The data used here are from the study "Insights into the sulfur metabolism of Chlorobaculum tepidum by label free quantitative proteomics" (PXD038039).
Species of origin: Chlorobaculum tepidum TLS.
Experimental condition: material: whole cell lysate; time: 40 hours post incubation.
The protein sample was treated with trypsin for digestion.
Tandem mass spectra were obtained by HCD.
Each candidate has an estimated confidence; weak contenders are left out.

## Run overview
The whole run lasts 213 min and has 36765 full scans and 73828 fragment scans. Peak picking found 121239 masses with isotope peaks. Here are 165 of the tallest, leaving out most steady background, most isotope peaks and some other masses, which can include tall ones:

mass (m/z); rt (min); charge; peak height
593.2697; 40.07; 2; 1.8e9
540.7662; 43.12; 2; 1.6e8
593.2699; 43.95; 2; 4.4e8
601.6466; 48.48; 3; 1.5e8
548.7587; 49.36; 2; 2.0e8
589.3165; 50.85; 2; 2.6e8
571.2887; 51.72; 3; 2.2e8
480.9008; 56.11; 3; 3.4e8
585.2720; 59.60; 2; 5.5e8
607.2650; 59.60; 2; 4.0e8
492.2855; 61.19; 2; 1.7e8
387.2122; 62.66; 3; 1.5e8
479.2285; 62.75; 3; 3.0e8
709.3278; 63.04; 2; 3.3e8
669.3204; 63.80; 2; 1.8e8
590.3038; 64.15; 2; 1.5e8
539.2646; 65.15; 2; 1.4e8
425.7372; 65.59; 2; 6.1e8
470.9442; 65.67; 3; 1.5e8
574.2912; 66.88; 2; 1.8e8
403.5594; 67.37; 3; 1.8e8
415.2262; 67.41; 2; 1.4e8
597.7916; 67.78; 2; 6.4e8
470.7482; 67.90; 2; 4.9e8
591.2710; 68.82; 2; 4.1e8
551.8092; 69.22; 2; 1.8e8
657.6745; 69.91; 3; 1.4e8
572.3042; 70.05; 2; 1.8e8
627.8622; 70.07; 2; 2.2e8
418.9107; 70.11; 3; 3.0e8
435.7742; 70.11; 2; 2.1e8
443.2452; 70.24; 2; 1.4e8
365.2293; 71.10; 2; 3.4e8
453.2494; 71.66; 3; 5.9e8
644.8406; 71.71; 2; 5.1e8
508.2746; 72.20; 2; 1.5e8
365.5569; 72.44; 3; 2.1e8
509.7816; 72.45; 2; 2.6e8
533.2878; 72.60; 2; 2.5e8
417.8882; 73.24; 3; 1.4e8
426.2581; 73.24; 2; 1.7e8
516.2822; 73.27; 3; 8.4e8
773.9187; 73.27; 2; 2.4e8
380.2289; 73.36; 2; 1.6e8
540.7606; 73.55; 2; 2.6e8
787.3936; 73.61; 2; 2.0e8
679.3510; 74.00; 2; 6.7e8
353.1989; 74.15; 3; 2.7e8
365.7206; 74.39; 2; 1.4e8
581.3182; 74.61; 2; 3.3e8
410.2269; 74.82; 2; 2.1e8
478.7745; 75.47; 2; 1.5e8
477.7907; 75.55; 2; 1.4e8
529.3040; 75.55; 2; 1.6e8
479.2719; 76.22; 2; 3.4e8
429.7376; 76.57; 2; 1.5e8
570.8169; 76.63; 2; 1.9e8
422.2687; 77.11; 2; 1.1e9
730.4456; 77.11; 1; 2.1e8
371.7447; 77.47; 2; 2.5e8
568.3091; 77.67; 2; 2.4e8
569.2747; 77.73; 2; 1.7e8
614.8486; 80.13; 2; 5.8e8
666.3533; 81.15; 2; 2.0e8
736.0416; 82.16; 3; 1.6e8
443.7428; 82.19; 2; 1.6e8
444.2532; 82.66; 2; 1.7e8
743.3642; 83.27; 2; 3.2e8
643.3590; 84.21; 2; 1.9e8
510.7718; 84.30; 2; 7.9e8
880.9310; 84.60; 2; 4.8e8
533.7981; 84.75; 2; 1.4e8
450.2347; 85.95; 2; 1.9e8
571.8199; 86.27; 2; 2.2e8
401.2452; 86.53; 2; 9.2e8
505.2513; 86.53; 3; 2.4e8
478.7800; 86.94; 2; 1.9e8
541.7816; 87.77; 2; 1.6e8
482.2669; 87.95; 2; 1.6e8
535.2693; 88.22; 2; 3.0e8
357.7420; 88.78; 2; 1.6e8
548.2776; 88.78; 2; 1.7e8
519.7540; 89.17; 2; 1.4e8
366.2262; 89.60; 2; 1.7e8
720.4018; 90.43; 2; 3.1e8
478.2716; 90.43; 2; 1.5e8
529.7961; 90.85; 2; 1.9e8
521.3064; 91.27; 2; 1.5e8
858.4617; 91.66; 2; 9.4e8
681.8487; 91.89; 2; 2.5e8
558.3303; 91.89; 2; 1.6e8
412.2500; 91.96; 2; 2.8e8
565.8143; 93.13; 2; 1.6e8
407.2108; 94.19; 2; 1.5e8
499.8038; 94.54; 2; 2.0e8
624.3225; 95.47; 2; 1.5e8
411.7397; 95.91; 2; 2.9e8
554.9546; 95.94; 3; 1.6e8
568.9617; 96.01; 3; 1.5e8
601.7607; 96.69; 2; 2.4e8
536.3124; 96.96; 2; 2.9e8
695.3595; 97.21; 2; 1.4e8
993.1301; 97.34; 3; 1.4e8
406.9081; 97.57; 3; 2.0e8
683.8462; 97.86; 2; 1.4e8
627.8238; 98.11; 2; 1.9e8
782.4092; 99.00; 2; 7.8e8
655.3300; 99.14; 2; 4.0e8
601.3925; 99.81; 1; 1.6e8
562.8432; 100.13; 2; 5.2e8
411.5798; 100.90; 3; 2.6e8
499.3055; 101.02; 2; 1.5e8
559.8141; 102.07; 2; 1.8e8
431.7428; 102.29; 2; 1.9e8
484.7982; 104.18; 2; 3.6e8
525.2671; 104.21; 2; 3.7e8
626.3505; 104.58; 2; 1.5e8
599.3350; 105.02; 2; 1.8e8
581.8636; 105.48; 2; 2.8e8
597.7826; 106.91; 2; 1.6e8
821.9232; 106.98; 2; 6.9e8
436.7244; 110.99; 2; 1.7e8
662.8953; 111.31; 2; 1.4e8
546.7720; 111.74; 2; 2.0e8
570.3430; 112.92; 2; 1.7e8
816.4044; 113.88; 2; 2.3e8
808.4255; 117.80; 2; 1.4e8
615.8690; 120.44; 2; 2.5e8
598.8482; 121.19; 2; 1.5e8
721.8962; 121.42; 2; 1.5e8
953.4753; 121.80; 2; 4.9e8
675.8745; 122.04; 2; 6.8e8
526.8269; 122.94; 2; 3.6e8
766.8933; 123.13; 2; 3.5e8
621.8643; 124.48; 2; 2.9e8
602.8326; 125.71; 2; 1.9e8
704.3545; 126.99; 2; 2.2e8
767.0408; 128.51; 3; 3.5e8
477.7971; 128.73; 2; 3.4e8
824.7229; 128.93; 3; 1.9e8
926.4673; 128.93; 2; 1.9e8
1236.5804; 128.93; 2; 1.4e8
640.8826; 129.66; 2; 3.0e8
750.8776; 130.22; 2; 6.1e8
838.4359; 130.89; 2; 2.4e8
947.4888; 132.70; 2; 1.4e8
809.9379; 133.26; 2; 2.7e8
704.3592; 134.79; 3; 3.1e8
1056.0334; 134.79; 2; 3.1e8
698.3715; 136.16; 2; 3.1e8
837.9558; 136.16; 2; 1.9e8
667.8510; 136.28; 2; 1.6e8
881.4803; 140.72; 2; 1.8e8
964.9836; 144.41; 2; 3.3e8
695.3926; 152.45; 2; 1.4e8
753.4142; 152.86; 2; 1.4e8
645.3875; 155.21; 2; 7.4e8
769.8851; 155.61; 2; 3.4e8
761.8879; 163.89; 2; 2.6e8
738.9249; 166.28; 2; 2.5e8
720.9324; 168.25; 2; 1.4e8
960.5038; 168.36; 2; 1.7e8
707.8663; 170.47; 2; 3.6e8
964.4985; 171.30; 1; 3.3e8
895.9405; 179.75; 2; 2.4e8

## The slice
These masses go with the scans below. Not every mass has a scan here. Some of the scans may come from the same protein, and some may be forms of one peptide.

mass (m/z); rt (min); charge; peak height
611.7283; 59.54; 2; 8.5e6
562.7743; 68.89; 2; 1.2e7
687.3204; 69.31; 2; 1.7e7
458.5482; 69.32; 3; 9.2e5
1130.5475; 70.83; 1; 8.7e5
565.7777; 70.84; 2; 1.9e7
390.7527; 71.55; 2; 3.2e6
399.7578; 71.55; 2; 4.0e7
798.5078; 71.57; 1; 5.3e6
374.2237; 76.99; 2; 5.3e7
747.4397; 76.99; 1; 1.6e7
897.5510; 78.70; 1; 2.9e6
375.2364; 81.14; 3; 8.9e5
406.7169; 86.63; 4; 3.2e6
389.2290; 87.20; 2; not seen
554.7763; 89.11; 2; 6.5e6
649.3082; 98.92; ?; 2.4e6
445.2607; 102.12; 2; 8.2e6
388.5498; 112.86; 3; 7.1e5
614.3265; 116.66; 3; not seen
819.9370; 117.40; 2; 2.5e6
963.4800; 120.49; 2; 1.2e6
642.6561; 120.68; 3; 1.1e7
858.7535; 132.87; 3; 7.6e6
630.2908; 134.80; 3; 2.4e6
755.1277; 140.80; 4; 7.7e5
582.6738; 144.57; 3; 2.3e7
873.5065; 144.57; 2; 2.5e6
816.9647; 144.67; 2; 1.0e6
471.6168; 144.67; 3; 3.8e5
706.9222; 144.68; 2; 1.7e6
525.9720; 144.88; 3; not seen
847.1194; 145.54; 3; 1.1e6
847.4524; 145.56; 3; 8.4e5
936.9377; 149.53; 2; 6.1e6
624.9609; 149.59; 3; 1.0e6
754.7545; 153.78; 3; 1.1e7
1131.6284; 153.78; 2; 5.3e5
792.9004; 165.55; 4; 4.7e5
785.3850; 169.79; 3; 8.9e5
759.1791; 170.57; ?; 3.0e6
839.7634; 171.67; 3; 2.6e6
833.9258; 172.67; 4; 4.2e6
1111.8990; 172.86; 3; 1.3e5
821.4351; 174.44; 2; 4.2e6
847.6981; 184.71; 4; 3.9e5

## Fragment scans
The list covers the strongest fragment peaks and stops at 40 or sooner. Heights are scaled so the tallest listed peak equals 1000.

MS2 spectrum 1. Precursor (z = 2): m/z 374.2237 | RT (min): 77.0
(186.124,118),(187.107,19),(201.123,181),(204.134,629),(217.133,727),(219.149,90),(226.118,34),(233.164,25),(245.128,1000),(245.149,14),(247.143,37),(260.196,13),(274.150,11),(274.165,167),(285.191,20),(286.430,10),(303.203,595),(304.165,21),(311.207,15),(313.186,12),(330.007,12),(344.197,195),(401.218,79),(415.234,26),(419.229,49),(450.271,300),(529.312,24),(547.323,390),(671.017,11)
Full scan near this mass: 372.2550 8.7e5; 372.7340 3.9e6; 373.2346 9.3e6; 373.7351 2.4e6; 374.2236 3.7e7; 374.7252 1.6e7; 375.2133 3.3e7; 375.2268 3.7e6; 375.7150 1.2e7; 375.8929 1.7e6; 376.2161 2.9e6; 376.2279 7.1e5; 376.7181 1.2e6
Matches:
#1 TVPFVGK (prob. 99%)
Annotation: y_2 = 204.134 | y_3 = 303.203 | y_4 = 450.271 | y_5 = 547.323 | y_5^2+ = 274.165 | b_2 = 201.123 | y_2-H2O = 186.124 | y_2-NH3 = 187.107 | y_3-H2O = 285.191 | internal PF-CO = 217.133 | internal FV-CO = 219.149 | internal PF = 245.128 | internal FV = 247.143 | internal FVG = 304.165 | internal VPF = 344.197 | internal PFVG = 401.218

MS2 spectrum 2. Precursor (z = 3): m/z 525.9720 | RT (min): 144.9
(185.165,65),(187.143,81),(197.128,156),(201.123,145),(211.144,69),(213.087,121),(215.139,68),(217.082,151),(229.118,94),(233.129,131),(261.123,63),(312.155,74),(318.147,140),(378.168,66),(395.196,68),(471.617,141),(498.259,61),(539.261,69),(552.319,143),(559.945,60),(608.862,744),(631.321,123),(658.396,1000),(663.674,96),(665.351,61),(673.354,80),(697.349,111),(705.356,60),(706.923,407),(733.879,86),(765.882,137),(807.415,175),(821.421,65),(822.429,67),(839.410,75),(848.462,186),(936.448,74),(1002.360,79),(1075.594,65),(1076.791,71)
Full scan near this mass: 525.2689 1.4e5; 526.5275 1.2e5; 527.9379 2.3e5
Matches:
#1 YPVLVRPSYVLGGR (prob. 90%)
Annotation: y_8 = 848.462 | y_10^2+ = 552.319 | y_11^2+ = 608.862 | y_12^2+ = 658.396 | y_13^2+ = 706.923 | y_13^3+ = 471.617 | b_2 = 261.123 | b_9 = 1075.594 | a_2 = 233.129 | internal PV = 197.128

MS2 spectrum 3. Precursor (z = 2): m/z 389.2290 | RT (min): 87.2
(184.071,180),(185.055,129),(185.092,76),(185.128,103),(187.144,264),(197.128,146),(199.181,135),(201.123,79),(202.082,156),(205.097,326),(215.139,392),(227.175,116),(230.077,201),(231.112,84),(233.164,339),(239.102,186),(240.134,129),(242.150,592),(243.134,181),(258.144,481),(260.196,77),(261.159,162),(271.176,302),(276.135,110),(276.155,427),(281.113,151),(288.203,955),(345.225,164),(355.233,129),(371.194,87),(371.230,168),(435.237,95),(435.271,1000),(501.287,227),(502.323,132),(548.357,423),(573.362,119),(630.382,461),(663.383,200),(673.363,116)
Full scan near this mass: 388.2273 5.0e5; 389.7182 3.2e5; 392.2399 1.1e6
Matches:
#1 FGALLEK (prob. 95%)
Annotation: y_2 = 276.155 | y_4 = 502.323 | y_5 = 573.362 | y_6 = 630.382 | b_2 = 205.097 | b_3 = 276.135 | y_2-H2O = 258.144 | y_3-H2O = 371.230 | internal GAL = 242.150 | internal GALL = 355.233

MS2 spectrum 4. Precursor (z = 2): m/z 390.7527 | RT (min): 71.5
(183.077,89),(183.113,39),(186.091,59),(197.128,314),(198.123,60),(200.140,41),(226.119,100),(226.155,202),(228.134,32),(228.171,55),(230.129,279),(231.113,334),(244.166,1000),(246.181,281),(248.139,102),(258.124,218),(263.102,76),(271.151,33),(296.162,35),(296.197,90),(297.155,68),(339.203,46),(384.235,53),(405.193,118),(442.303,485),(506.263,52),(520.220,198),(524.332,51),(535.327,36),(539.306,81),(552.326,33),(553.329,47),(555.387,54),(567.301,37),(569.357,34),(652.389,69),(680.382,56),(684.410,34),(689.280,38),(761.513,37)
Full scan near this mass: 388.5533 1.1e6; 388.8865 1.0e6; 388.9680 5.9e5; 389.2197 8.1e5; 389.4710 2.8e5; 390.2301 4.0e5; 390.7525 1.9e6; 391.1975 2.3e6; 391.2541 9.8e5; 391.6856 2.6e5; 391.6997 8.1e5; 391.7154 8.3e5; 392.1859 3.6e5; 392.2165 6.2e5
Matches:
#1 AT(-h2o)AIPVVK (prob. 30%)
Annotation: y_2 = 246.181 | y_4 = 442.303 | y_5 = 555.387 | b_3 = 226.119 | b_4 = 339.203 | b_6 = 535.327 | y_2-H2O = 228.171 | a_3 = 198.123 | internal PVV = 296.197

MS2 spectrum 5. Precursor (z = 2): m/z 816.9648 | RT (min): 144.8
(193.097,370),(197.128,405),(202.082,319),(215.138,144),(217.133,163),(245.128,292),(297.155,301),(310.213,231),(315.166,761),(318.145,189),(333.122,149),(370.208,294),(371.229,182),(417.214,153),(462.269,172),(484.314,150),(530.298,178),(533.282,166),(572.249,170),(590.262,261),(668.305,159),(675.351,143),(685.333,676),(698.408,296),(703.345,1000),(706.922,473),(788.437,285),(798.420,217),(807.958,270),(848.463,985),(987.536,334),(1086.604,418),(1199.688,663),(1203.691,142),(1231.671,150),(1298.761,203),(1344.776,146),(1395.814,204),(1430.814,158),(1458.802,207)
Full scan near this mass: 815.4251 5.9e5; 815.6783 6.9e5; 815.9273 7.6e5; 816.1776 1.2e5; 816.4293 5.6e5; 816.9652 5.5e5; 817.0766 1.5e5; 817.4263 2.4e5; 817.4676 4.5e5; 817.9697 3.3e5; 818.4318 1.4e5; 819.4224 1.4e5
Compared with scan 2, this peptide measures about 57.02 Da heavier. The peaks in common include that scan's y_8 and y_13^2+. Moved by the same mass: scan 2's b_2 to 318.145 (b_3 here).
Matches:
#1 GYPVLVRPSYVLGGR (prob. 99%)
Annotation: y_8 = 848.463 | y_13^2+ = 706.922 | b_3 = 318.145 | b_4 = 417.214 | b_5 = 530.298 | b_12 = 1344.776 | b_14 = 1458.802 | y_9-NH3 = 987.536 | y_10-NH3 = 1086.604 | y_11-NH3 = 1199.688 | y_12-NH3 = 1298.761 | y_13-NH3 = 1395.814 | y_13-NH3^2+ = 698.408 | a_2 = 193.097 | a_14 = 1430.814 | precursor-H2O^2+ = 807.958 | internal PV = 197.128 | internal PVL = 310.213

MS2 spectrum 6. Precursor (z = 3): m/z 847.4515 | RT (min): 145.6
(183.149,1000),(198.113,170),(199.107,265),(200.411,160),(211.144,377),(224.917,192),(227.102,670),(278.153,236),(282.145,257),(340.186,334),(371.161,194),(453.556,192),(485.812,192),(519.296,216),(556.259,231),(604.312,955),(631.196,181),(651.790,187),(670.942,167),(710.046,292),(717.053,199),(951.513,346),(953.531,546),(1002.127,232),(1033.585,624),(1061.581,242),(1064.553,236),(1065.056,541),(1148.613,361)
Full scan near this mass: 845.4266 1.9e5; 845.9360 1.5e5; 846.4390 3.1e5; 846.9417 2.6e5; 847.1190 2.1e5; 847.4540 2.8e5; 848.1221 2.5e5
Matches:
#1 TTPLPELSEQAQALSQ(deam)KLPASAMK (prob. 40%)
#2 TTPLPELSEQAQ(deam)ALSQKLPASAMK (prob. 5%)
#3 TTPLPELSEQ(deam)AQALSQKLPASAMK (prob. 5%)
Annotation (top candidate): y_2 = 278.153 | y_6 = 604.312 | y_10 = 1061.581 | y_18^2+ = 951.513 | y_20^2+ = 1064.553 | b_3-H2O = 282.145 | internal LPE = 340.186 | internal PELSE = 556.259 | y_20^2+ isotope = 1065.056

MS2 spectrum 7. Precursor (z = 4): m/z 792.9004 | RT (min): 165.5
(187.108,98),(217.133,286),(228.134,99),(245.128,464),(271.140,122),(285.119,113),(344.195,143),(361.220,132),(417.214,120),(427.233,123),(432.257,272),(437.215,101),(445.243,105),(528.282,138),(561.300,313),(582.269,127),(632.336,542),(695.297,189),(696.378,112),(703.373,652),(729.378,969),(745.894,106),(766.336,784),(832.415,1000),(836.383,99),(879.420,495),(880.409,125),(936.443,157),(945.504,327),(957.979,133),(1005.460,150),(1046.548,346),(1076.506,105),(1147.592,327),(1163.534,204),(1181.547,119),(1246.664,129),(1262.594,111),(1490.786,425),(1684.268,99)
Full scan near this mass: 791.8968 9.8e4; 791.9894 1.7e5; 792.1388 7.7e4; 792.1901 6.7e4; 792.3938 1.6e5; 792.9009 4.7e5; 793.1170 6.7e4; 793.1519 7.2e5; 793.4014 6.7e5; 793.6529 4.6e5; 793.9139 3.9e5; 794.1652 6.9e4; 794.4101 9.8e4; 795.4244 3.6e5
Matches:
#1 ALHDEEAIGSASVQNGVPFVTTIEAAEASVR (prob. 99%)
Annotation: y_3 = 361.220 | y_4 = 432.257 | y_5 = 561.300 | y_6 = 632.336 | y_7 = 703.373 | y_8 = 832.415 | y_9 = 945.504 | y_10 = 1046.548 | y_11 = 1147.592 | y_12 = 1246.664 | y_14 = 1490.786 | y_14^2+ = 745.894 | b_4 = 437.215 | b_6 = 695.297 | b_7 = 766.336 | b_8 = 879.420 | b_9 = 936.443 | b_12 = 1181.547 | y_3-NH3 = 344.195 | b_10-H2O = 1005.460 | b_11-H2O = 1076.506 | b_12-H2O = 1163.534 | b_12-H2O^2+ = 582.269 | b_13-H2O = 1262.594 | internal SV = 187.108 | internal PF-CO = 217.133 | internal VQ = 228.134 | internal PF = 245.128 | internal NGV = 271.140 | internal PFVT = 445.243

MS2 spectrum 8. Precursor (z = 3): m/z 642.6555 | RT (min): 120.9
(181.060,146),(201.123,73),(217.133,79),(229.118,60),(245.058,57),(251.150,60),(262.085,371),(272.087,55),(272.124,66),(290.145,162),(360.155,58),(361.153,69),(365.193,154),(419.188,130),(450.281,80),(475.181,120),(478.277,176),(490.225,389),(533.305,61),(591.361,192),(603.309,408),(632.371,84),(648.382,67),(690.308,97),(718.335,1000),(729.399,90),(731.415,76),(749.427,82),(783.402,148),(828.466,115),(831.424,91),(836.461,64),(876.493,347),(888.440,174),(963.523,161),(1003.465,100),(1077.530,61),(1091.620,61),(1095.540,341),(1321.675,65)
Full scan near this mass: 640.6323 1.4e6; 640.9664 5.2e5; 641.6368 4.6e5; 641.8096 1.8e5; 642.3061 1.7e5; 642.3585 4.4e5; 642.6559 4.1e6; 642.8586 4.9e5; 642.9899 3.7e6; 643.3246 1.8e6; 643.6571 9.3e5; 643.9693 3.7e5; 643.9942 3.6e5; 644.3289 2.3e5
Matches:
#1 AGVHILGTSSDGIDLAEDR (prob. 99%)
Annotation: y_2 = 290.145 | y_3 = 419.188 | y_4 = 490.225 | y_5 = 603.309 | y_6 = 718.335 | y_7 = 831.424 | y_8 = 888.440 | y_9 = 1003.465 | b_4 = 365.193 | b_5 = 478.277 | b_6 = 591.361 | b_7 = 648.382 | b_8 = 749.427 | b_9 = 836.461 | b_12 = 1095.540 | b_8-H2O = 731.415 | b_12-H2O = 1077.530 | a_5 = 450.281 | internal ID-CO = 201.123 | internal ID = 229.118 | internal HI = 251.150
Apparently also in the isolation window: NM(ox)VPFDDKSPFVTSGIR, charge 3, m/z 642.65; its peaks: b_2 = 262.085 | b_3 = 361.153 | y_5 = 533.305 | y_6 = 632.371 | y_8 = 876.493 | y_9 = 963.523 | y_10 = 1091.620 | y_12 = 1321.675

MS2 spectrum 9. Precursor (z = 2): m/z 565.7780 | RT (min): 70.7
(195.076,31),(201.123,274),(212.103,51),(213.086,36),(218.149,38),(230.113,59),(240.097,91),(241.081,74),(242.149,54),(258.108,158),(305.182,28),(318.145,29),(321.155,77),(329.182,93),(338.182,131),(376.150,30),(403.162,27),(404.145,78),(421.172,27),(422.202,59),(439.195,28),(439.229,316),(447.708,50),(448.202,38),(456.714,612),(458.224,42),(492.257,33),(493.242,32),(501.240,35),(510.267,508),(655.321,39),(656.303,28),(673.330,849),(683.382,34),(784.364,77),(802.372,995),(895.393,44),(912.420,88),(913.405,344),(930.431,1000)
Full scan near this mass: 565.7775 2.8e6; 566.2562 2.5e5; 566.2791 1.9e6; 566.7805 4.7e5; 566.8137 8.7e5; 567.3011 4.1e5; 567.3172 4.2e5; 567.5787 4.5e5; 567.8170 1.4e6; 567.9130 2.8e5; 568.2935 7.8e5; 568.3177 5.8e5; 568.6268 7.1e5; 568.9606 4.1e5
Matches:
#1 SLQEYATYR (prob. 99%)
Annotation: y_2 = 338.182 | y_3 = 439.229 | y_4 = 510.267 | y_5 = 673.330 | y_6 = 802.372 | y_7 = 930.431 | b_2 = 201.123 | b_3 = 329.182 | b_4 = 458.224 | y_2-NH3 = 321.155 | y_3-NH3 = 422.202 | y_4-H2O = 492.257 | y_4-NH3 = 493.242 | y_5-H2O = 655.321 | y_5-NH3 = 656.303 | y_6-H2O = 784.364 | y_7-H2O = 912.420 | y_7-NH3 = 913.405 | y_7-H2O^2+ = 456.714 | internal QE-CO = 230.113 | internal QE-H2O = 240.097 | internal LQ = 242.149 | internal QE = 258.108 | internal QEY-H2O = 403.162 | internal QEY = 421.172

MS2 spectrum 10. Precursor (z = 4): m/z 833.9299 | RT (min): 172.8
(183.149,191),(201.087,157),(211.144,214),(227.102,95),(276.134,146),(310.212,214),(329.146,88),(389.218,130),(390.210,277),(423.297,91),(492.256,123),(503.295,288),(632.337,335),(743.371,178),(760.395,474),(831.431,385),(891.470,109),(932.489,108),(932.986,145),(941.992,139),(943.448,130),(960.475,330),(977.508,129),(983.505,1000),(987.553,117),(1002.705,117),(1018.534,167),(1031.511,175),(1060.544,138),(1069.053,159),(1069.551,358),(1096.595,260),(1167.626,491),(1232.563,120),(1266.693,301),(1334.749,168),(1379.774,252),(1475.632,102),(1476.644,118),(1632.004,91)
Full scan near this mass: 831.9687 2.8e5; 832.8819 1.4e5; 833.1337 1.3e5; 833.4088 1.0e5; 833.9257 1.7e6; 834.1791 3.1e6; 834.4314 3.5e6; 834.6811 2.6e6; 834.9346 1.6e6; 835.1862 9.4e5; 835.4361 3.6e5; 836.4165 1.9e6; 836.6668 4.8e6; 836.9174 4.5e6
Matches:
#1 FGALLEKLDIPHPEYGTATTFAEAQEITNR (prob. 90%)
Annotation: y_3 = 390.210 | y_4 = 503.295 | y_5 = 632.337 | y_6 = 760.395 | y_7 = 831.431 | y_8 = 960.475 | y_9 = 1031.511 | b_3 = 276.134 | b_4 = 389.218 | b_9 = 987.553 | b_12 = 1334.749 | y_6-NH3 = 743.371 | y_8-NH3 = 943.448 | b_17-H2O^2+ = 932.489 | b_17-NH3^2+ = 932.986 | b_19-H2O^2+ = 1018.534 | b_20-H2O^2+ = 1069.053 | b_20-NH3^2+ = 1069.551 | internal IP-CO = 183.149 | internal AE = 201.087 | internal IP = 211.144 | internal PE = 227.102 | internal EAQ = 329.146

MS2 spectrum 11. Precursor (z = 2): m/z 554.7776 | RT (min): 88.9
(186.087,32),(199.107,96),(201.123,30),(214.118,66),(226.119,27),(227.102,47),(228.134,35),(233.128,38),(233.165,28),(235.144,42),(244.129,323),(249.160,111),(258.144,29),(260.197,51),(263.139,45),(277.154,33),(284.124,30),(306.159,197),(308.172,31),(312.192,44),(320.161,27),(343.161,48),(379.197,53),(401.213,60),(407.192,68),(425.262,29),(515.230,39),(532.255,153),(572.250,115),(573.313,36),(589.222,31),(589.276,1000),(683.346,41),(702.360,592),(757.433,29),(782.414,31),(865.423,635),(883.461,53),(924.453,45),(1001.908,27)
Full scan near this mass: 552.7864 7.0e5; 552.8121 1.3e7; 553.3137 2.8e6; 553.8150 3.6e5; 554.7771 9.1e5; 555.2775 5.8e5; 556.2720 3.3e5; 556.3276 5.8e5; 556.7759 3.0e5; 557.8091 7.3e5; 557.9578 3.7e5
Matches:
#1 SGVYLGPEMR (prob. 99%)
Annotation: y_2 = 306.159 | y_4 = 532.255 | y_5 = 589.276 | y_6 = 702.360 | y_7 = 865.423 | b_3 = 244.129 | b_4 = 407.192 | y_4-NH3 = 515.230 | y_5-NH3 = 572.250 | b_3-H2O = 226.119 | a_4 = 379.197 | internal PE-CO = 199.107 | internal PE = 227.102 | internal VY-CO = 235.144 | internal YL-CO = 249.160 | internal VY = 263.139 | internal YL = 277.154 | internal GPE = 284.124 | internal GVY = 320.161

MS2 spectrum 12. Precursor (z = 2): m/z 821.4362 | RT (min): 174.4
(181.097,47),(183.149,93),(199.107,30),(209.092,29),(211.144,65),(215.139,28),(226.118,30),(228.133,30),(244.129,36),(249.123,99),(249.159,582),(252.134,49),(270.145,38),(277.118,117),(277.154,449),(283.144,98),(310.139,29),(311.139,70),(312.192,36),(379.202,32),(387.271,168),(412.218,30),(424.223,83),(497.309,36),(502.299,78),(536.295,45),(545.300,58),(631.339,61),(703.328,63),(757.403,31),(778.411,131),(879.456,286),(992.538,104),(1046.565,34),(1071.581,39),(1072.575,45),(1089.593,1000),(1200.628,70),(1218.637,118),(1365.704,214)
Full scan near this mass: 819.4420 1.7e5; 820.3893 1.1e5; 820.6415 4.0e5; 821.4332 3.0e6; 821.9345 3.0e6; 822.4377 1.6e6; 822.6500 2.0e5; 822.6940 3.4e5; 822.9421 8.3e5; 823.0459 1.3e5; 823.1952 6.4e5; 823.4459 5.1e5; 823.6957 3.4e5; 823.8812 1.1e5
Matches:
#1 LYFEPLTFEDVIR (prob. 90%)
Annotation: y_3 = 387.271 | y_4 = 502.299 | y_5 = 631.339 | y_6 = 778.411 | y_7 = 879.456 | y_8 = 992.538 | y_9 = 1089.593 | y_9^2+ = 545.300 | y_10 = 1218.637 | y_11 = 1365.704 | b_2 = 277.154 | b_3 = 424.223 | y_9-H2O = 1071.581 | y_9-NH3 = 1072.575 | y_9-H2O^2+ = 536.295 | y_10-H2O = 1200.628 | a_2 = 249.159 | internal PL-CO = 183.149 | internal PL = 211.144 | internal LT = 215.139 | internal TF = 249.123 | internal FE = 277.118 | internal YF-CO = 283.144 | internal YF = 311.139 | internal PLT = 312.192 | internal PLTFED = 703.328

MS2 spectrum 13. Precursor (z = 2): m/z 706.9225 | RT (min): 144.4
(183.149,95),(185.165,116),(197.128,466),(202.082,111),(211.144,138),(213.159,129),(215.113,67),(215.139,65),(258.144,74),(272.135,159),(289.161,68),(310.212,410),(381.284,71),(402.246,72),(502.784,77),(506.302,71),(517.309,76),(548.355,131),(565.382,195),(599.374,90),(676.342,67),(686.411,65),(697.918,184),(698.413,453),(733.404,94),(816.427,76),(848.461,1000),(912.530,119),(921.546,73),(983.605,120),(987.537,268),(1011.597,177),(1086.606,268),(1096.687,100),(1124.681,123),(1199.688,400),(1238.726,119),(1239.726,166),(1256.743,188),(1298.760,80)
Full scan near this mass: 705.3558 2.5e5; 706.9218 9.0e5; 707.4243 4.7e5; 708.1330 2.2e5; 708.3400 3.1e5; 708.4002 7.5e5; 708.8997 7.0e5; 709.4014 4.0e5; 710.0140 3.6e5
Against scan 5, this peptide measures about 220.08 Da lighter. The two peak together, so the shorter may have broken off the longer in the ion source. Recurring here: scan 5's y_8. Moved by the same mass: scan 5's b_4 to 197.128 (b_2 here), b_5 to 310.212 (b_3 here), b_12 to 1124.681 (b_10 here), b_14 to 1238.726 (b_12 here).
Matches:
#1 PVLVRPSYVLGGR (prob. 99%)
Annotation: y_3 = 289.161 | y_4 = 402.246 | y_8 = 848.461 | y_9^2+ = 502.784 | b_2 = 197.128 | b_3 = 310.212 | b_5 = 565.382 | b_8 = 912.530 | b_9 = 1011.597 | b_9^2+ = 506.302 | b_10 = 1124.681 | b_12 = 1238.726 | y_2-NH3 = 215.113 | y_3-NH3 = 272.135 | y_7-H2O = 733.404 | y_9-NH3 = 987.537 | y_10-NH3 = 1086.606 | y_11-NH3 = 1199.688 | y_12-NH3 = 1298.760 | b_5-NH3 = 548.355 | a_9 = 983.605 | a_10 = 1096.687 | precursor-H2O^2+ = 697.918 | precursor-NH3^2+ = 698.413 | internal VL-CO = 185.165 | internal VL = 213.159 | b_12 isotope = 1239.726

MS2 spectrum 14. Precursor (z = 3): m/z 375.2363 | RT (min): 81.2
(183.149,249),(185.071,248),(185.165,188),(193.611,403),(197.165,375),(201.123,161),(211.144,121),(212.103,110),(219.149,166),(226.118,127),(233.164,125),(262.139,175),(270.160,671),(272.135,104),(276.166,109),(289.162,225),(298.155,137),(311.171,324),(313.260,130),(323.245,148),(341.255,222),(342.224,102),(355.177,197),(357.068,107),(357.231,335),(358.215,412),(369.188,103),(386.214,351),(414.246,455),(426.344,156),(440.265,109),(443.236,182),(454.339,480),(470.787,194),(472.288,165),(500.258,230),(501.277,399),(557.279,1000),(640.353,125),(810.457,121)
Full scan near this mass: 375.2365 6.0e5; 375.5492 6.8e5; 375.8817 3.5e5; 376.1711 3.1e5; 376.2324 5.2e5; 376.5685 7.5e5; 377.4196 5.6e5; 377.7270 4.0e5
Matches:
#1 KVIILGGGPNR (prob. 99%)
Annotation: y_2 = 289.162 | y_3 = 386.214 | y_3^2+ = 193.611 | y_4 = 443.236 | y_5 = 500.258 | y_6 = 557.279 | b_3 = 341.255 | b_4 = 454.339 | y_2-NH3 = 272.135 | y_3-NH3 = 369.188 | b_2-NH3 = 211.144 | b_3-H2O = 323.245 | a_3 = 313.260 | a_4 = 426.344 | internal GGP = 212.103

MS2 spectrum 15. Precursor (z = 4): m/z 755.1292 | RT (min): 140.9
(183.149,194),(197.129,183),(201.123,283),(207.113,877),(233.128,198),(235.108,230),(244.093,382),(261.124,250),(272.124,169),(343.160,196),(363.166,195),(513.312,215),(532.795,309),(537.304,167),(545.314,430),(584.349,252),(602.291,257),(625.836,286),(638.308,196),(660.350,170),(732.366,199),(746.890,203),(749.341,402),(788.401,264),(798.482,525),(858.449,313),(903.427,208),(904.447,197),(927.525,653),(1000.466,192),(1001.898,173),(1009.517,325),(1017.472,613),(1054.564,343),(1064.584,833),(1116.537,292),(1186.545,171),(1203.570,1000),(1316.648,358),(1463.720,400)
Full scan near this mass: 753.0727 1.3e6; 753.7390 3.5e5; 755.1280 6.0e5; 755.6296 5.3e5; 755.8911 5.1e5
Matches:
#1 AYQAANMHLPLSGTVFISVNDQDKNQR (prob. 99%)
Annotation: y_4 = 545.314 | y_6 = 788.401 | y_7 = 903.427 | y_8 = 1017.472 | y_9 = 1116.537 | y_10 = 1203.570 | y_10^2+ = 602.291 | y_11 = 1316.648 | y_12 = 1463.720 | y_12^2+ = 732.366 | y_16^2+ = 904.447 | y_18^2+ = 1009.517 | b_2 = 235.108 | b_3 = 363.166 | b_9 = 1000.466 | y_10-NH3 = 1186.545 | a_2 = 207.113 | internal LS = 201.123 | internal DQ = 244.093

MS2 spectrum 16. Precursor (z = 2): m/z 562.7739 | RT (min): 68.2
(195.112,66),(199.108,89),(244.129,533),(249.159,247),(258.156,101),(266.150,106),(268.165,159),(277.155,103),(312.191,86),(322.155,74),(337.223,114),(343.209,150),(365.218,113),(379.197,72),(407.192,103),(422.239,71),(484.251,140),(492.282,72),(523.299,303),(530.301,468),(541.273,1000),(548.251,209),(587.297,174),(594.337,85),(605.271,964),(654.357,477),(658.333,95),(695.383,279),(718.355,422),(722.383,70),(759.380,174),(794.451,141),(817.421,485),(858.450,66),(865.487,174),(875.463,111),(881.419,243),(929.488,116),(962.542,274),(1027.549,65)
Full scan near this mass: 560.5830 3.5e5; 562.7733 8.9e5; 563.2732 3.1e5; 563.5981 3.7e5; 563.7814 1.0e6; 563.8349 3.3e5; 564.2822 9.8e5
Compared with scan 11, this peptide measures about 15.99 Da heavier. Shared peaks include that scan's b_3 and b_4. Moved by the same mass: scan 11's y_2 to 322.155, y_4 to 548.251, y_5 to 605.271, y_6 to 718.355, y_7 to 881.419.
Matches:
#1 SGVYLGPEM(ox)R (prob. 99%)
Annotation: y_2 = 322.155 | y_4 = 548.251 | y_5 = 605.271 | y_6 = 718.355 | y_7 = 881.419 | b_3 = 244.129 | b_4 = 407.192 | y_2-CH4SO = 258.156 | y_4-CH4SO = 484.251 | y_5-CH4SO = 541.273 | y_6-CH4SO = 654.357 | y_7-CH4SO = 817.421 | a_4 = 379.197 | internal LGP = 268.165

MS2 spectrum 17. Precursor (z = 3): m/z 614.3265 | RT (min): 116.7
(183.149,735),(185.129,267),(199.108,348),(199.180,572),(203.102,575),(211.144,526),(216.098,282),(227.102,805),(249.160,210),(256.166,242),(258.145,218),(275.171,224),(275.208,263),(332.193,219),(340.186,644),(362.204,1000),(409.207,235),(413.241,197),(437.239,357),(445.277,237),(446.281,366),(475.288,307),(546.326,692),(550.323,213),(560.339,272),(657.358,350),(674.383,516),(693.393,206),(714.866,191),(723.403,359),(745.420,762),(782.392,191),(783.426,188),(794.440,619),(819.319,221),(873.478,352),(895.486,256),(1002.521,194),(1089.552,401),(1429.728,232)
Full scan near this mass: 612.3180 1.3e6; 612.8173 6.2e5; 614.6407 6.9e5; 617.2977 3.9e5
Matches:
#1 TTPLPELSEQAQALSQK (prob. 99%)
Annotation: y_2 = 275.171 | y_3 = 362.204 | y_4 = 475.288 | y_5 = 546.326 | y_6 = 674.383 | y_7 = 745.420 | y_8 = 873.478 | y_8^2+ = 437.239 | y_9 = 1002.521 | y_10 = 1089.552 | y_13^2+ = 714.866 | b_2 = 203.102 | b_4 = 413.241 | y_2-NH3 = 258.145 | y_6-NH3 = 657.358 | internal PL-CO = 183.149 | internal AL = 185.129 | internal TP = 199.108 | internal PL = 211.144 | internal SQ = 216.098 | internal PE = 227.102 | internal LPE = 340.186 | internal PLPEL = 550.323

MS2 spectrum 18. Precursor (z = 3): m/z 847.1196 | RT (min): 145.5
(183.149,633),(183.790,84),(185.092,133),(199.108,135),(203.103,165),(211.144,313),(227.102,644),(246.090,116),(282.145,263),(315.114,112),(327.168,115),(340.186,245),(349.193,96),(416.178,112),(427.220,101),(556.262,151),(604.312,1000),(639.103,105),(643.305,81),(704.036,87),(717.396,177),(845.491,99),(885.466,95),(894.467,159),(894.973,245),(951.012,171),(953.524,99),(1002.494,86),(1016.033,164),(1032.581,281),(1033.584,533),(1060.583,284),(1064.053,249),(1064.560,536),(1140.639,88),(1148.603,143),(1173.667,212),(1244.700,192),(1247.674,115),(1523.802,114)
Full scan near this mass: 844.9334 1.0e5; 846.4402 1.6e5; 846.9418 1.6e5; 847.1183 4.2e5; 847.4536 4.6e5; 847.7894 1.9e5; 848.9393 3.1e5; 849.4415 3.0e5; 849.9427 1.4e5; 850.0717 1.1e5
Relative to scan 17, this peptide measures about 698.38 Da heavier. The peaks in common include that scan's b_2. Moved by the same mass, divided by the ion's charge: scan 17's y_3 to 1060.583 (y_10 here), y_4 to 1173.667 (y_11 here), y_5 to 1244.700 (y_12 here), y_13^2+ to 1064.053 (y_20^2+ here).
Matches:
#1 TTPLPELSEQAQALSQKLPASAMK (prob. 90%)
Annotation: y_3 = 349.193 | y_6 = 604.312 | y_7 = 717.396 | y_8 = 845.491 | y_10 = 1060.583 | y_11 = 1173.667 | y_12 = 1244.700 | y_17^2+ = 894.467 | y_18^2+ = 951.012 | y_20^2+ = 1064.053 | b_2 = 203.103 | y_17-H2O^2+ = 885.466 | b_2-H2O = 185.092 | b_3-H2O = 282.145 | internal PASA = 327.168 | internal LPE = 340.186 | internal SEQA = 416.178 | internal PELS = 427.220 | internal PELSE = 556.262 | y_17^2+ isotope = 894.973 | y_20^2+ isotope = 1064.560

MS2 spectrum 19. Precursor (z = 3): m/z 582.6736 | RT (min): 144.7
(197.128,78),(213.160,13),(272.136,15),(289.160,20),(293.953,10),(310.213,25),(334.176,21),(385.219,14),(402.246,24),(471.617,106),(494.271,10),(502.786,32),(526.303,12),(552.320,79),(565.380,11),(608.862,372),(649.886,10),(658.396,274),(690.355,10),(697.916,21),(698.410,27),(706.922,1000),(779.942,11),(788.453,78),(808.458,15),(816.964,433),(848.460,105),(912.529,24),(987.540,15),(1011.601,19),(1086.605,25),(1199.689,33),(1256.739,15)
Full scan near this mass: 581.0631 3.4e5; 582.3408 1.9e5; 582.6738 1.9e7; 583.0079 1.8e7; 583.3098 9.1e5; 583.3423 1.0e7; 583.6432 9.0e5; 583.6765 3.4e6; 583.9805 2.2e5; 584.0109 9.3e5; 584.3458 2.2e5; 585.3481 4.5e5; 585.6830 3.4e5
Compared with scan 2, this peptide measures about 170.10 Da heavier. Shared peaks include scan 2's y_8, y_10^2+, y_11^2+, y_12^2+, y_13^2+ and y_13^3+.
Matches:
#1 IGYPVLVRPSYVLGGR (prob. 99%)
Annotation: y_3 = 289.160 | y_4 = 402.246 | y_8 = 848.460 | y_9^2+ = 502.786 | y_10^2+ = 552.320 | y_11^2+ = 608.862 | y_12^2+ = 658.396 | y_13^2+ = 706.922 | y_13^3+ = 471.617 | y_14^2+ = 788.453 | y_15^2+ = 816.964 | b_3 = 334.176 | y_3-NH3 = 272.136 | y_4-NH3 = 385.219 | y_9-NH3 = 987.540 | y_9-NH3^2+ = 494.271 | y_10-NH3 = 1086.605 | y_11-NH3 = 1199.689 | y_12-NH3^2+ = 649.886 | y_13-H2O^2+ = 697.916 | y_13-NH3^2+ = 698.410 | y_14-NH3^2+ = 779.942 | y_15-NH3^2+ = 808.458 | internal PV = 197.128 | internal VL = 213.160 | internal PVL = 310.213 | internal PVLVR = 565.380

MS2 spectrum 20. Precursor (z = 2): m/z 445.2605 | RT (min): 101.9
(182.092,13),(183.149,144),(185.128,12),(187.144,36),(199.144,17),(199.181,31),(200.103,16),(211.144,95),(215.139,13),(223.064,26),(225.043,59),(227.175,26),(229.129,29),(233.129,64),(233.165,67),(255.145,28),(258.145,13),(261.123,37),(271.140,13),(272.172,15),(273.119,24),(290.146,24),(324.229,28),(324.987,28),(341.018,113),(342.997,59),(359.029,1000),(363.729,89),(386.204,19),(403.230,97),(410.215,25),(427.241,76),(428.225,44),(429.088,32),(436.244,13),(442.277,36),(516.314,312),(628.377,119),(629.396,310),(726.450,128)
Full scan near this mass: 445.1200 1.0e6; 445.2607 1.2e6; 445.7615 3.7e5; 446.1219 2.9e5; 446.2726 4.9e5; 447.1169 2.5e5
Matches:
#1 YPLLIDR (prob. 99%)
Annotation: y_2 = 290.146 | y_3 = 403.230 | y_4 = 516.314 | y_5 = 629.396 | y_6 = 726.450 | y_6^2+ = 363.729 | b_2 = 261.123 | y_2-NH3 = 273.119 | y_3-NH3 = 386.204 | a_2 = 233.129 | internal PLL = 324.229

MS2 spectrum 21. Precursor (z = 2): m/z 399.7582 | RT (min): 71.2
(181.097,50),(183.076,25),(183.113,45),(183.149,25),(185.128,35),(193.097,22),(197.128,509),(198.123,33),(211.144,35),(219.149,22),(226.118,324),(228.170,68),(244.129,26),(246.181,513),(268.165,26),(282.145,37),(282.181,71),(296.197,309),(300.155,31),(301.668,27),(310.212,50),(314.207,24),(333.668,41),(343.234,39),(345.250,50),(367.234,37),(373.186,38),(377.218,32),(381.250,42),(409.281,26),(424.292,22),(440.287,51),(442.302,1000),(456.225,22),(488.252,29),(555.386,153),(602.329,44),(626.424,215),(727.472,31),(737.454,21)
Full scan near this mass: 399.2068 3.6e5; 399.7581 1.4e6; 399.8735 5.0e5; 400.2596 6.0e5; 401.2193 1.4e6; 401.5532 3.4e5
Matches:
#1 ATAIPVVK (prob. 99%)
Annotation: y_2 = 246.181 | y_3 = 345.250 | y_4 = 442.302 | y_5 = 555.386 | y_6 = 626.424 | y_7 = 727.472 | b_3 = 244.129 | y_2-H2O = 228.170 | y_4-H2O = 424.292 | b_3-H2O = 226.118 | internal IP-CO = 183.149 | internal AI = 185.128 | internal PV = 197.128 | internal IP = 211.144 | internal AIP = 282.181 | internal PVV = 296.197 | internal IPV = 310.212 | internal AIPV = 381.250 | internal IPVV = 409.281

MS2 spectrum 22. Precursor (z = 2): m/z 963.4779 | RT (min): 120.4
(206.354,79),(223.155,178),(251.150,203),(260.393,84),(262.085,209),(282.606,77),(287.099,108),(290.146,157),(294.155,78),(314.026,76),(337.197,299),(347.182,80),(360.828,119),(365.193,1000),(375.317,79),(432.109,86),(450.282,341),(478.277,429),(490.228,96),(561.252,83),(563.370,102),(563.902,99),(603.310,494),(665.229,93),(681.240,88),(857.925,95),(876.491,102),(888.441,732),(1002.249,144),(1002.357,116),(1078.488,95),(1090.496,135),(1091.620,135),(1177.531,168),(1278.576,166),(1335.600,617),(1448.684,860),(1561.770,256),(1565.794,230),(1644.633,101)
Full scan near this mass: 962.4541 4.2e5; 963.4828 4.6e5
The same neutral mass as scan 8, at another charge. Shared peaks include scan 8's b_4, b_5, y_2, y_4, y_5 and y_8.
Matches:
#1 AGVHILGTSSDGIDLAEDR (prob. 99%)
Annotation: y_2 = 290.146 | y_4 = 490.228 | y_5 = 603.310 | y_8 = 888.441 | y_10 = 1090.496 | y_11 = 1177.531 | y_12 = 1278.576 | y_13 = 1335.600 | y_14 = 1448.684 | y_15 = 1561.770 | b_4 = 365.193 | b_5 = 478.277 | b_4-H2O = 347.182 | a_4 = 337.197 | a_5 = 450.282 | internal HI-CO = 223.155 | internal HI = 251.150 | internal GVH = 294.155

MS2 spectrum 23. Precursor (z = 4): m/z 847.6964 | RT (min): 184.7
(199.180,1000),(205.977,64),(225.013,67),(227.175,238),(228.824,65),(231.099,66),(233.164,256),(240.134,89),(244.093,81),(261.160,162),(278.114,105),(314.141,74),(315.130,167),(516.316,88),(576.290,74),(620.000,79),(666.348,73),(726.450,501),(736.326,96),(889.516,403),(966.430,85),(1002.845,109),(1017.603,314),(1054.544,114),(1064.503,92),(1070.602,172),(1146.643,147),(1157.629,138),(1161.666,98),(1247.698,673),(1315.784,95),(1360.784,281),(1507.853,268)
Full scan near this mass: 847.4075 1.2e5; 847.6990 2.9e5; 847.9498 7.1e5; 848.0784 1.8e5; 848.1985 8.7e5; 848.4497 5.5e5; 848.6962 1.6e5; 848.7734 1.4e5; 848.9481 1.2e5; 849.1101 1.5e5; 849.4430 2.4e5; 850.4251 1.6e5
Matches:
#1 IIYNDDSLKEYVDQALFITEKYPLLIDR (prob. 90%)
Annotation: y_4 = 516.316 | y_6 = 726.450 | y_7 = 889.516 | y_8 = 1017.603 | y_9 = 1146.643 | y_10 = 1247.698 | y_11 = 1360.784 | y_12 = 1507.853 | y_26^3+ = 1054.544 | b_2 = 227.175 | a_2 = 199.180 | internal TE = 231.099 | internal LF-CO = 233.164 | internal DQ = 244.093 | internal LF = 261.160 | internal YN = 278.114 | internal DQA = 315.130

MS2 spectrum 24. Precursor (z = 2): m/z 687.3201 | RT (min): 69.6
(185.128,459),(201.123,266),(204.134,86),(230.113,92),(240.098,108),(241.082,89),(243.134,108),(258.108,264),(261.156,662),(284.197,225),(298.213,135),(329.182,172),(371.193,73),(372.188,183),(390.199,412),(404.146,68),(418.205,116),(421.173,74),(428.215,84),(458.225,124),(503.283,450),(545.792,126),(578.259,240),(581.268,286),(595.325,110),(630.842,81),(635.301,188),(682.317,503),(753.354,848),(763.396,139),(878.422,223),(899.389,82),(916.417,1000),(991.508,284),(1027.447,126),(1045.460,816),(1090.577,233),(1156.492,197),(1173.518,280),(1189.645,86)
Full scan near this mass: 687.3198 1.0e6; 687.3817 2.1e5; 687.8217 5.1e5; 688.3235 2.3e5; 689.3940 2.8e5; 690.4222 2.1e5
Against scan 9, this peptide measures about 243.08 Da heavier. Shared peaks include scan 9's b_2, b_3 and b_4. Moved by the same mass: scan 9's y_2 to 581.268 (y_4 here), y_3 to 682.317 (y_5 here), y_4 to 753.354 (y_6 here), y_5 to 916.417 (y_7 here), y_6 to 1045.460 (y_8 here).
Matches:
#1 SLQEYATYRDQ (prob. 99%)
Annotation: y_3 = 418.205 | y_4 = 581.268 | y_5 = 682.317 | y_6 = 753.354 | y_7 = 916.417 | y_8 = 1045.460 | y_9 = 1173.518 | b_2 = 201.123 | b_3 = 329.182 | b_4 = 458.225 | y_7-NH3 = 899.389 | y_8-H2O = 1027.447 | y_9-NH3 = 1156.492 | y_9-H2O^2+ = 578.259 | internal QE-CO = 230.113 | internal QE-H2O = 240.098 | internal QE = 258.108 | internal LQE = 371.193 | internal QEY = 421.173

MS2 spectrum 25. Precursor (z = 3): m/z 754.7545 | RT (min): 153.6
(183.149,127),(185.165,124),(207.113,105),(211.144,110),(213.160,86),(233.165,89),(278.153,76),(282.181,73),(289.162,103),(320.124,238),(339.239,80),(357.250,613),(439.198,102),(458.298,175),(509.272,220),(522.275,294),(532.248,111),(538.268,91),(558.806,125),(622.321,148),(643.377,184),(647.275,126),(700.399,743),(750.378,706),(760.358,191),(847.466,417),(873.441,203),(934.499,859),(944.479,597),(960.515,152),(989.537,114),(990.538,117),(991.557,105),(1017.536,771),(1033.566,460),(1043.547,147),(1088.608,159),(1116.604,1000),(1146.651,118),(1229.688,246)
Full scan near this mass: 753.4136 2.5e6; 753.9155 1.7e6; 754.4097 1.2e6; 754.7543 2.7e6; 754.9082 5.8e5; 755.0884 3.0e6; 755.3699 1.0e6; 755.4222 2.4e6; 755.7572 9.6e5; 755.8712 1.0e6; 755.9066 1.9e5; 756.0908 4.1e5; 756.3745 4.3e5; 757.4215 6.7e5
Matches:
#1 IIEHEQPLGVIVSFGGQTPLK (prob. 99%)
Annotation: y_3 = 357.250 | y_4 = 458.298 | y_6 = 643.377 | y_7 = 700.399 | y_8 = 847.466 | y_9 = 934.499 | y_10 = 1033.566 | y_11 = 1146.651 | b_5 = 622.321 | b_6 = 750.378 | b_8 = 960.515 | b_9 = 1017.536 | b_9^2+ = 509.272 | b_10 = 1116.604 | b_10^2+ = 558.806 | b_11 = 1229.688 | y_3-H2O = 339.239 | a_9 = 989.537 | a_10 = 1088.608 | internal PL-CO = 183.149 | internal VI-CO = 185.165 | internal PL = 211.144 | internal VI = 213.160 | a_9 isotope = 990.538
Apparently also in the isolation window: FGDFVALLDQDNR, charge 2, m/z 755.37; its peaks: y_2 = 289.162 | b_3 = 320.124 | y_4 = 532.248 | y_5 = 647.275 | y_6 = 760.358 | y_7 = 873.441 | y_8 = 944.479 | y_9 = 1043.547

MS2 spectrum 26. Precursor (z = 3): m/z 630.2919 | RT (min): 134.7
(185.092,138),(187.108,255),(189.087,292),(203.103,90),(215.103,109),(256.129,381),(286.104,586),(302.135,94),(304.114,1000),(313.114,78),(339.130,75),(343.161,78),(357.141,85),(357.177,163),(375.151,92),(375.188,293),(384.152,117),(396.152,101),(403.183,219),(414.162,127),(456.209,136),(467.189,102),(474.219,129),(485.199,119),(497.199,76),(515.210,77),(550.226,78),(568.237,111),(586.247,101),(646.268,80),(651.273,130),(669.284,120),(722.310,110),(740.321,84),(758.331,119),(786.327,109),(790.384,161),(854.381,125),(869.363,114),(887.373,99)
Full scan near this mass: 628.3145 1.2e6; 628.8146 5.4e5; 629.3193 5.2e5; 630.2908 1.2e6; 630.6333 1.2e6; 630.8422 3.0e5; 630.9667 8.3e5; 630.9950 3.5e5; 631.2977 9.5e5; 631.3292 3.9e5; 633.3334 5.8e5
Matches:
#1 STGEAM(ox)SLAESFPEAFAK (prob. 60%)
Annotation: b_2 = 189.087 | b_4 = 375.151 | b_4-H2O = 357.141

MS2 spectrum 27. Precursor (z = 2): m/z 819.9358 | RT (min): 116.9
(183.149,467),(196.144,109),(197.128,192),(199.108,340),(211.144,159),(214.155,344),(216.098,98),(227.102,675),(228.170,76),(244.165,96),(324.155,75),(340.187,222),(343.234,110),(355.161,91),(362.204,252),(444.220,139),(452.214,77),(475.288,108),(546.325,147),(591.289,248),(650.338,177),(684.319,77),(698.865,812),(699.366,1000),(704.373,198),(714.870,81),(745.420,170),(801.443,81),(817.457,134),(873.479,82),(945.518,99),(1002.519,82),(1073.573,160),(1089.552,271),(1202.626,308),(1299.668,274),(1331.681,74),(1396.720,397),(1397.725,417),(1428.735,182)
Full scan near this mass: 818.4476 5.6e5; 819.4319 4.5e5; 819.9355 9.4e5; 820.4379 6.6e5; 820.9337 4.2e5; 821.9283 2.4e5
Relative to scan 17, this peptide measures about 202.10 Da lighter. Shared peaks include scan 17's y_3, y_4, y_5, y_7, y_8, y_9, y_10 and y_13^2+. Shifted by that mass: scan 17's b_4 to 211.144 (b_2 here).
Matches:
#1 PLPELSEQAQALSQK (prob. 99%)
Annotation: y_3 = 362.204 | y_4 = 475.288 | y_5 = 546.325 | y_7 = 745.420 | y_8 = 873.479 | y_9 = 1002.519 | y_10 = 1089.552 | y_12 = 1331.681 | y_13 = 1428.735 | y_13^2+ = 714.870 | b_2 = 211.144 | a_2 = 183.149 | internal LPE = 340.187 | internal PELSEQ = 684.319

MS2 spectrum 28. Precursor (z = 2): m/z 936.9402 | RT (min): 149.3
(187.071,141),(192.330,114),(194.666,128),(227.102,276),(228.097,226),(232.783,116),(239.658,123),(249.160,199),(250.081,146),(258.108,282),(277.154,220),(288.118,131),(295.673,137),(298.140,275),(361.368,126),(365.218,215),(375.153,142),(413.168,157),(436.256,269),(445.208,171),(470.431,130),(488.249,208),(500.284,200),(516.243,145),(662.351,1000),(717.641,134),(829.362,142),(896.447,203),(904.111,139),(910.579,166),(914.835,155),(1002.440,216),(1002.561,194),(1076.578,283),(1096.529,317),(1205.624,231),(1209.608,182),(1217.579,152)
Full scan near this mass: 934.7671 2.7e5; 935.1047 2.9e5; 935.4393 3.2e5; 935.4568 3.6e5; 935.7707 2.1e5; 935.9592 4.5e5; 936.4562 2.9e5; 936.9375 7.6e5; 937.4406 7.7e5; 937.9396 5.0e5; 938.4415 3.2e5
Matches:
#1 STGEAMSLAESFPEAFAK (prob. 90%)
Annotation: y_3 = 365.218 | y_4 = 436.256 | y_6 = 662.351 | y_8 = 896.447 | y_10 = 1096.529 | y_11 = 1209.608 | b_4 = 375.153 | b_3-H2O = 228.097 | internal GEA = 258.108 | internal TGE = 288.118 | internal PEA = 298.140 | internal FPEA = 445.208 | internal PEAFA = 516.243

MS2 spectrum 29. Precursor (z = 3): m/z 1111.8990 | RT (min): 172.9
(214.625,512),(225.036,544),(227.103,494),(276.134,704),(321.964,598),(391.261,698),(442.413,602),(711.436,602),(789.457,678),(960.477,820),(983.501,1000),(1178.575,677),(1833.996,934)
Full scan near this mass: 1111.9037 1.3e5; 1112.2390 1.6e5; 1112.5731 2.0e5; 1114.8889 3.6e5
Matches:
#1 FGALLEKLDIPHPEYGTATTFAEAQEITNR isolated at M+1 (prob. 60%)
Annotation: y_8 = 960.477 | y_10 = 1178.575 | b_3 = 276.134

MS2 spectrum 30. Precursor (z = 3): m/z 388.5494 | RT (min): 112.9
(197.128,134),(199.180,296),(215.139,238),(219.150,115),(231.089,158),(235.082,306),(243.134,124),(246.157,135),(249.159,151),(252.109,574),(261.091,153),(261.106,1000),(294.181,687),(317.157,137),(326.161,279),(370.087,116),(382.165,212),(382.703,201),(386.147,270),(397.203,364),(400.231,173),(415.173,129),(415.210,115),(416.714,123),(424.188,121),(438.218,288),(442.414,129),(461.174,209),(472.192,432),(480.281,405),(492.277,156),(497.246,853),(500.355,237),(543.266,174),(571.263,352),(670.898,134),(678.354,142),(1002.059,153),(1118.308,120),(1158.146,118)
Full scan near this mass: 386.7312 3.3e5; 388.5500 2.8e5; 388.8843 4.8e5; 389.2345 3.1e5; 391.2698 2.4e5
Matches:
#1 NHYGVISVFK (prob. 90%)
Annotation: y_2 = 294.181 | y_3^2+ = 197.128 | y_4 = 480.281 | b_2 = 252.109 | b_3 = 415.173 | b_4 = 472.192 | b_5 = 571.263 | b_2-NH3 = 235.082 | a_5 = 543.266

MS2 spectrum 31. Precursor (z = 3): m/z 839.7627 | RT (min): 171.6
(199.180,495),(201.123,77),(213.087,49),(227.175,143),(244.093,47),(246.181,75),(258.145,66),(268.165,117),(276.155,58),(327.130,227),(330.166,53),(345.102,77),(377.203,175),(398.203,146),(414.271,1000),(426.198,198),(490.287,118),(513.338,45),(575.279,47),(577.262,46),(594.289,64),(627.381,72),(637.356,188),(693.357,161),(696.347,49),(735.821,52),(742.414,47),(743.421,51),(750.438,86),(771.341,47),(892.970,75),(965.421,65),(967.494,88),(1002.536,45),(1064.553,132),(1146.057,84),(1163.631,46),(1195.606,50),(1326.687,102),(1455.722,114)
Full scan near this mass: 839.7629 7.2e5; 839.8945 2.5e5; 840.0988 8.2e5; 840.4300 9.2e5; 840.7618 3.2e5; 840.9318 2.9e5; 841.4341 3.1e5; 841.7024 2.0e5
Against scan 23, the neutral mass is about 870.49 Da lighter. Shared peaks include that scan's b_2. Moved by the same mass: scan 23's y_9 to 276.155 (y_2 here), y_10 to 377.203 (y_3 here), y_11 to 490.287 (y_4 here), y_12 to 637.356 (y_5 here).
Matches:
#1 IIYNDDSLKEYVDQALFITEK (prob. 99%)
Annotation: y_2 = 276.155 | y_3 = 377.203 | y_4 = 490.287 | y_5 = 637.356 | y_6 = 750.438 | y_9 = 1064.553 | y_10 = 1163.631 | y_11 = 1326.687 | y_12 = 1455.722 | y_19^2+ = 1146.057 | b_2 = 227.175 | y_2-H2O = 258.145 | a_2 = 199.180 | internal NDD = 345.102

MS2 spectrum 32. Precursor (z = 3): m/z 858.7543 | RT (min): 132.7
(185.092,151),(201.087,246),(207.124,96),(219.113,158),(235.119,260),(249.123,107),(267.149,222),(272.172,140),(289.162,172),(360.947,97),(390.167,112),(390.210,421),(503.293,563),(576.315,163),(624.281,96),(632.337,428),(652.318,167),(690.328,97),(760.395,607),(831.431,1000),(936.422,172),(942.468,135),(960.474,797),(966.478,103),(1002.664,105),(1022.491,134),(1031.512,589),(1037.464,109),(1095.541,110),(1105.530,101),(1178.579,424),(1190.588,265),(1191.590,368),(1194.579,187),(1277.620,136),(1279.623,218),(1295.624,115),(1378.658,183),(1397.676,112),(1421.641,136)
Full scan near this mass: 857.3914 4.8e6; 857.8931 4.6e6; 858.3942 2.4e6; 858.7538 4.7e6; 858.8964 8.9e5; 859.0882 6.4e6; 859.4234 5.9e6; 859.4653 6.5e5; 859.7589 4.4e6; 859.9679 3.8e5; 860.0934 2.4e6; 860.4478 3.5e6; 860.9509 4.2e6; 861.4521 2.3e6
Compared with scan 10, this peptide measures about 758.45 Da lighter. The peaks in common include scan 10's y_3, y_4, y_5, y_6, y_7, y_8 and y_9.
Matches:
#1 LDIPHPEYGTATTFAEAQEITNR (prob. 99%)
Annotation: y_2 = 289.162 | y_3 = 390.210 | y_4 = 503.293 | y_5 = 632.337 | y_6 = 760.395 | y_7 = 831.431 | y_8 = 960.474 | y_9 = 1031.512 | y_10 = 1178.579 | y_11 = 1279.623 | b_5 = 576.315 | b_9 = 1022.491 | b_11 = 1194.579 | b_12 = 1295.624 | y_8-H2O = 942.468 | b_10-H2O = 1105.530 | b_12-H2O = 1277.620 | b_13-H2O = 1378.658 | internal AE = 201.087 | internal PH-CO = 207.124 | internal FA = 219.113 | internal PH = 235.119 | internal TF = 249.123 | internal PEY = 390.167 | internal PHPEY = 624.281

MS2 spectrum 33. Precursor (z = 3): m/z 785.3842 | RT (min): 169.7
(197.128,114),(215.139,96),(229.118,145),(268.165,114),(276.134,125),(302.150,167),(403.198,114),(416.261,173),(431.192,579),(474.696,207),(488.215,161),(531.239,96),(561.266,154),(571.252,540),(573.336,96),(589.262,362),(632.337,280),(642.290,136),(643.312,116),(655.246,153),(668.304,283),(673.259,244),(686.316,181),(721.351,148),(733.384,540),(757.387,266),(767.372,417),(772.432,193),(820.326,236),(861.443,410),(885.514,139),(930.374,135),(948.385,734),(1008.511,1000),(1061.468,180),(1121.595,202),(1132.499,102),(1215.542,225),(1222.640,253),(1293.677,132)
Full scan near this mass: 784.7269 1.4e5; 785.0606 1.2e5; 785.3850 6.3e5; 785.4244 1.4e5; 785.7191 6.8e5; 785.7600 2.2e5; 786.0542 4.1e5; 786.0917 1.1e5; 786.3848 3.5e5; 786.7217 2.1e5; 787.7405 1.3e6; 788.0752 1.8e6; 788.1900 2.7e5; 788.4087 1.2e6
Matches:
#1 EHGFSDFQIATIFQTSEAAVR (prob. 99%)
Annotation: y_4 = 416.261 | y_6 = 632.337 | y_7 = 733.384 | y_8 = 861.443 | y_9 = 1008.511 | y_10 = 1121.595 | y_11 = 1222.640 | y_12 = 1293.677 | b_6 = 673.259 | b_7 = 820.326 | b_8 = 948.385 | b_8^2+ = 474.696 | b_9 = 1061.468 | b_9^2+ = 531.239 | b_10 = 1132.499 | b_6-H2O = 655.246 | b_8-H2O = 930.374 | b_11-H2O = 1215.542 | internal TI-H2O = 197.128 | internal TI = 215.139 | internal FQ = 276.134

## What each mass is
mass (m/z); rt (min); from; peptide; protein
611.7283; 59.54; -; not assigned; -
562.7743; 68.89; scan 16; SGVYLGPEM(ox)R; carB2
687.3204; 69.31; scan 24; SLQEYATYRDQ; carB2
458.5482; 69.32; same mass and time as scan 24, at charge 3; SLQEYATYRDQ; carB2
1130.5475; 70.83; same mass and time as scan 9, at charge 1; SLQEYATYR; carB2
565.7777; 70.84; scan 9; SLQEYATYR; carB2
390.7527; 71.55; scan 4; AT(-h2o)AIPVVK (only a guess); carB2, if the peptide is right
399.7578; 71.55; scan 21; ATAIPVVK; carB2
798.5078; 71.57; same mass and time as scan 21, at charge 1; ATAIPVVK; carB2
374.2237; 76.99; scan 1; TVPFVGK; carB2
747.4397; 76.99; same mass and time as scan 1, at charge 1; TVPFVGK; carB2
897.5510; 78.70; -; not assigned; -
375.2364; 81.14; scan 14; KVIILGGGPNR; carB2
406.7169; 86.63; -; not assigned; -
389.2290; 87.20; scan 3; FGALLEK; carB2
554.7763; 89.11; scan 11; SGVYLGPEMR; carB2
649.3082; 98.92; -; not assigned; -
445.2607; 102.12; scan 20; YPLLIDR; carB2
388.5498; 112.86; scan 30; NHYGVISVFK; carB2
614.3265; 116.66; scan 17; TTPLPELSEQAQALSQK; carB2
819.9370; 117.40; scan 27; PLPELSEQAQALSQK; carB2
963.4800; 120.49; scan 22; AGVHILGTSSDGIDLAEDR; carB2
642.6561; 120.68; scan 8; AGVHILGTSSDGIDLAEDR; carB2
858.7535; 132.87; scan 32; LDIPHPEYGTATTFAEAQEITNR; carB2
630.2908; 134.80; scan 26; STGEAM(ox)SLAESFPEAFAK (uncertain); carB2, if the peptide is right
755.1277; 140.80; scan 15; AYQAANMHLPLSGTVFISVNDQDKNQR; carB2
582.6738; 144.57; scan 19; IGYPVLVRPSYVLGGR; carB2
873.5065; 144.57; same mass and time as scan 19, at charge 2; IGYPVLVRPSYVLGGR; carB2
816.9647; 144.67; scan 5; GYPVLVRPSYVLGGR; carB2
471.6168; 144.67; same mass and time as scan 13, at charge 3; PVLVRPSYVLGGR; carB2
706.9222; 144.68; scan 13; PVLVRPSYVLGGR; carB2
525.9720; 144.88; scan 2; YPVLVRPSYVLGGR; carB2
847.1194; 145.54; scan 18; TTPLPELSEQAQALSQKLPASAMK; carB2
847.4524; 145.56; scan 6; TTPLPELSEQAQALSQ(deam)KLPASAMK (only a guess); carB2, if the peptide is right
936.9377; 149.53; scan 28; STGEAMSLAESFPEAFAK; carB2
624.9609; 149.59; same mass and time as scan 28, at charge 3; STGEAMSLAESFPEAFAK; carB2
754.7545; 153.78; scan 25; IIEHEQPLGVIVSFGGQTPLK; carB2
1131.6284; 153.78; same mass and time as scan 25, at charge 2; IIEHEQPLGVIVSFGGQTPLK; carB2
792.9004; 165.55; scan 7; ALHDEEAIGSASVQNGVPFVTTIEAAEASVR; carB2
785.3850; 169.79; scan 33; EHGFSDFQIATIFQTSEAAVR; carB2
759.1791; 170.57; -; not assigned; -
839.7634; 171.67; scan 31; IIYNDDSLKEYVDQALFITEK; carB2
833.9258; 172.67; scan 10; FGALLEKLDIPHPEYGTATTFAEAQEITNR; carB2
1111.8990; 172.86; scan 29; FGALLEKLDIPHPEYGTATTFAEAQEITNR isolated at M+1 (uncertain); carB2, if the peptide is right
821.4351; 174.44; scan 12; LYFEPLTFEDVIR; carB2
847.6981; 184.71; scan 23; IIYNDDSLKEYVDQALFITEKYPLLIDR; carB2

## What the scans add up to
- Scans 1, 2, 3, 5, 7, 8, 9, 10, 11, 12, 13, 14, 15, 16, 17, 18, 19, 20, 21, 22, 23, 24, 25, 27, 28, 30, 31, 32 and 33: 27 peptides of Carbamoyl-phosphate synthase, large subunit (carB2, Q8KC34). These scans cover residues 2-25, 29-49, 53-62, 95-105, 150-183, 191-209, 212-257, 261-288, 383-397, 443-497, 564-594 and 608-618 of its 618 residues. Scans 4, 6, 26 and 29 may belong here too.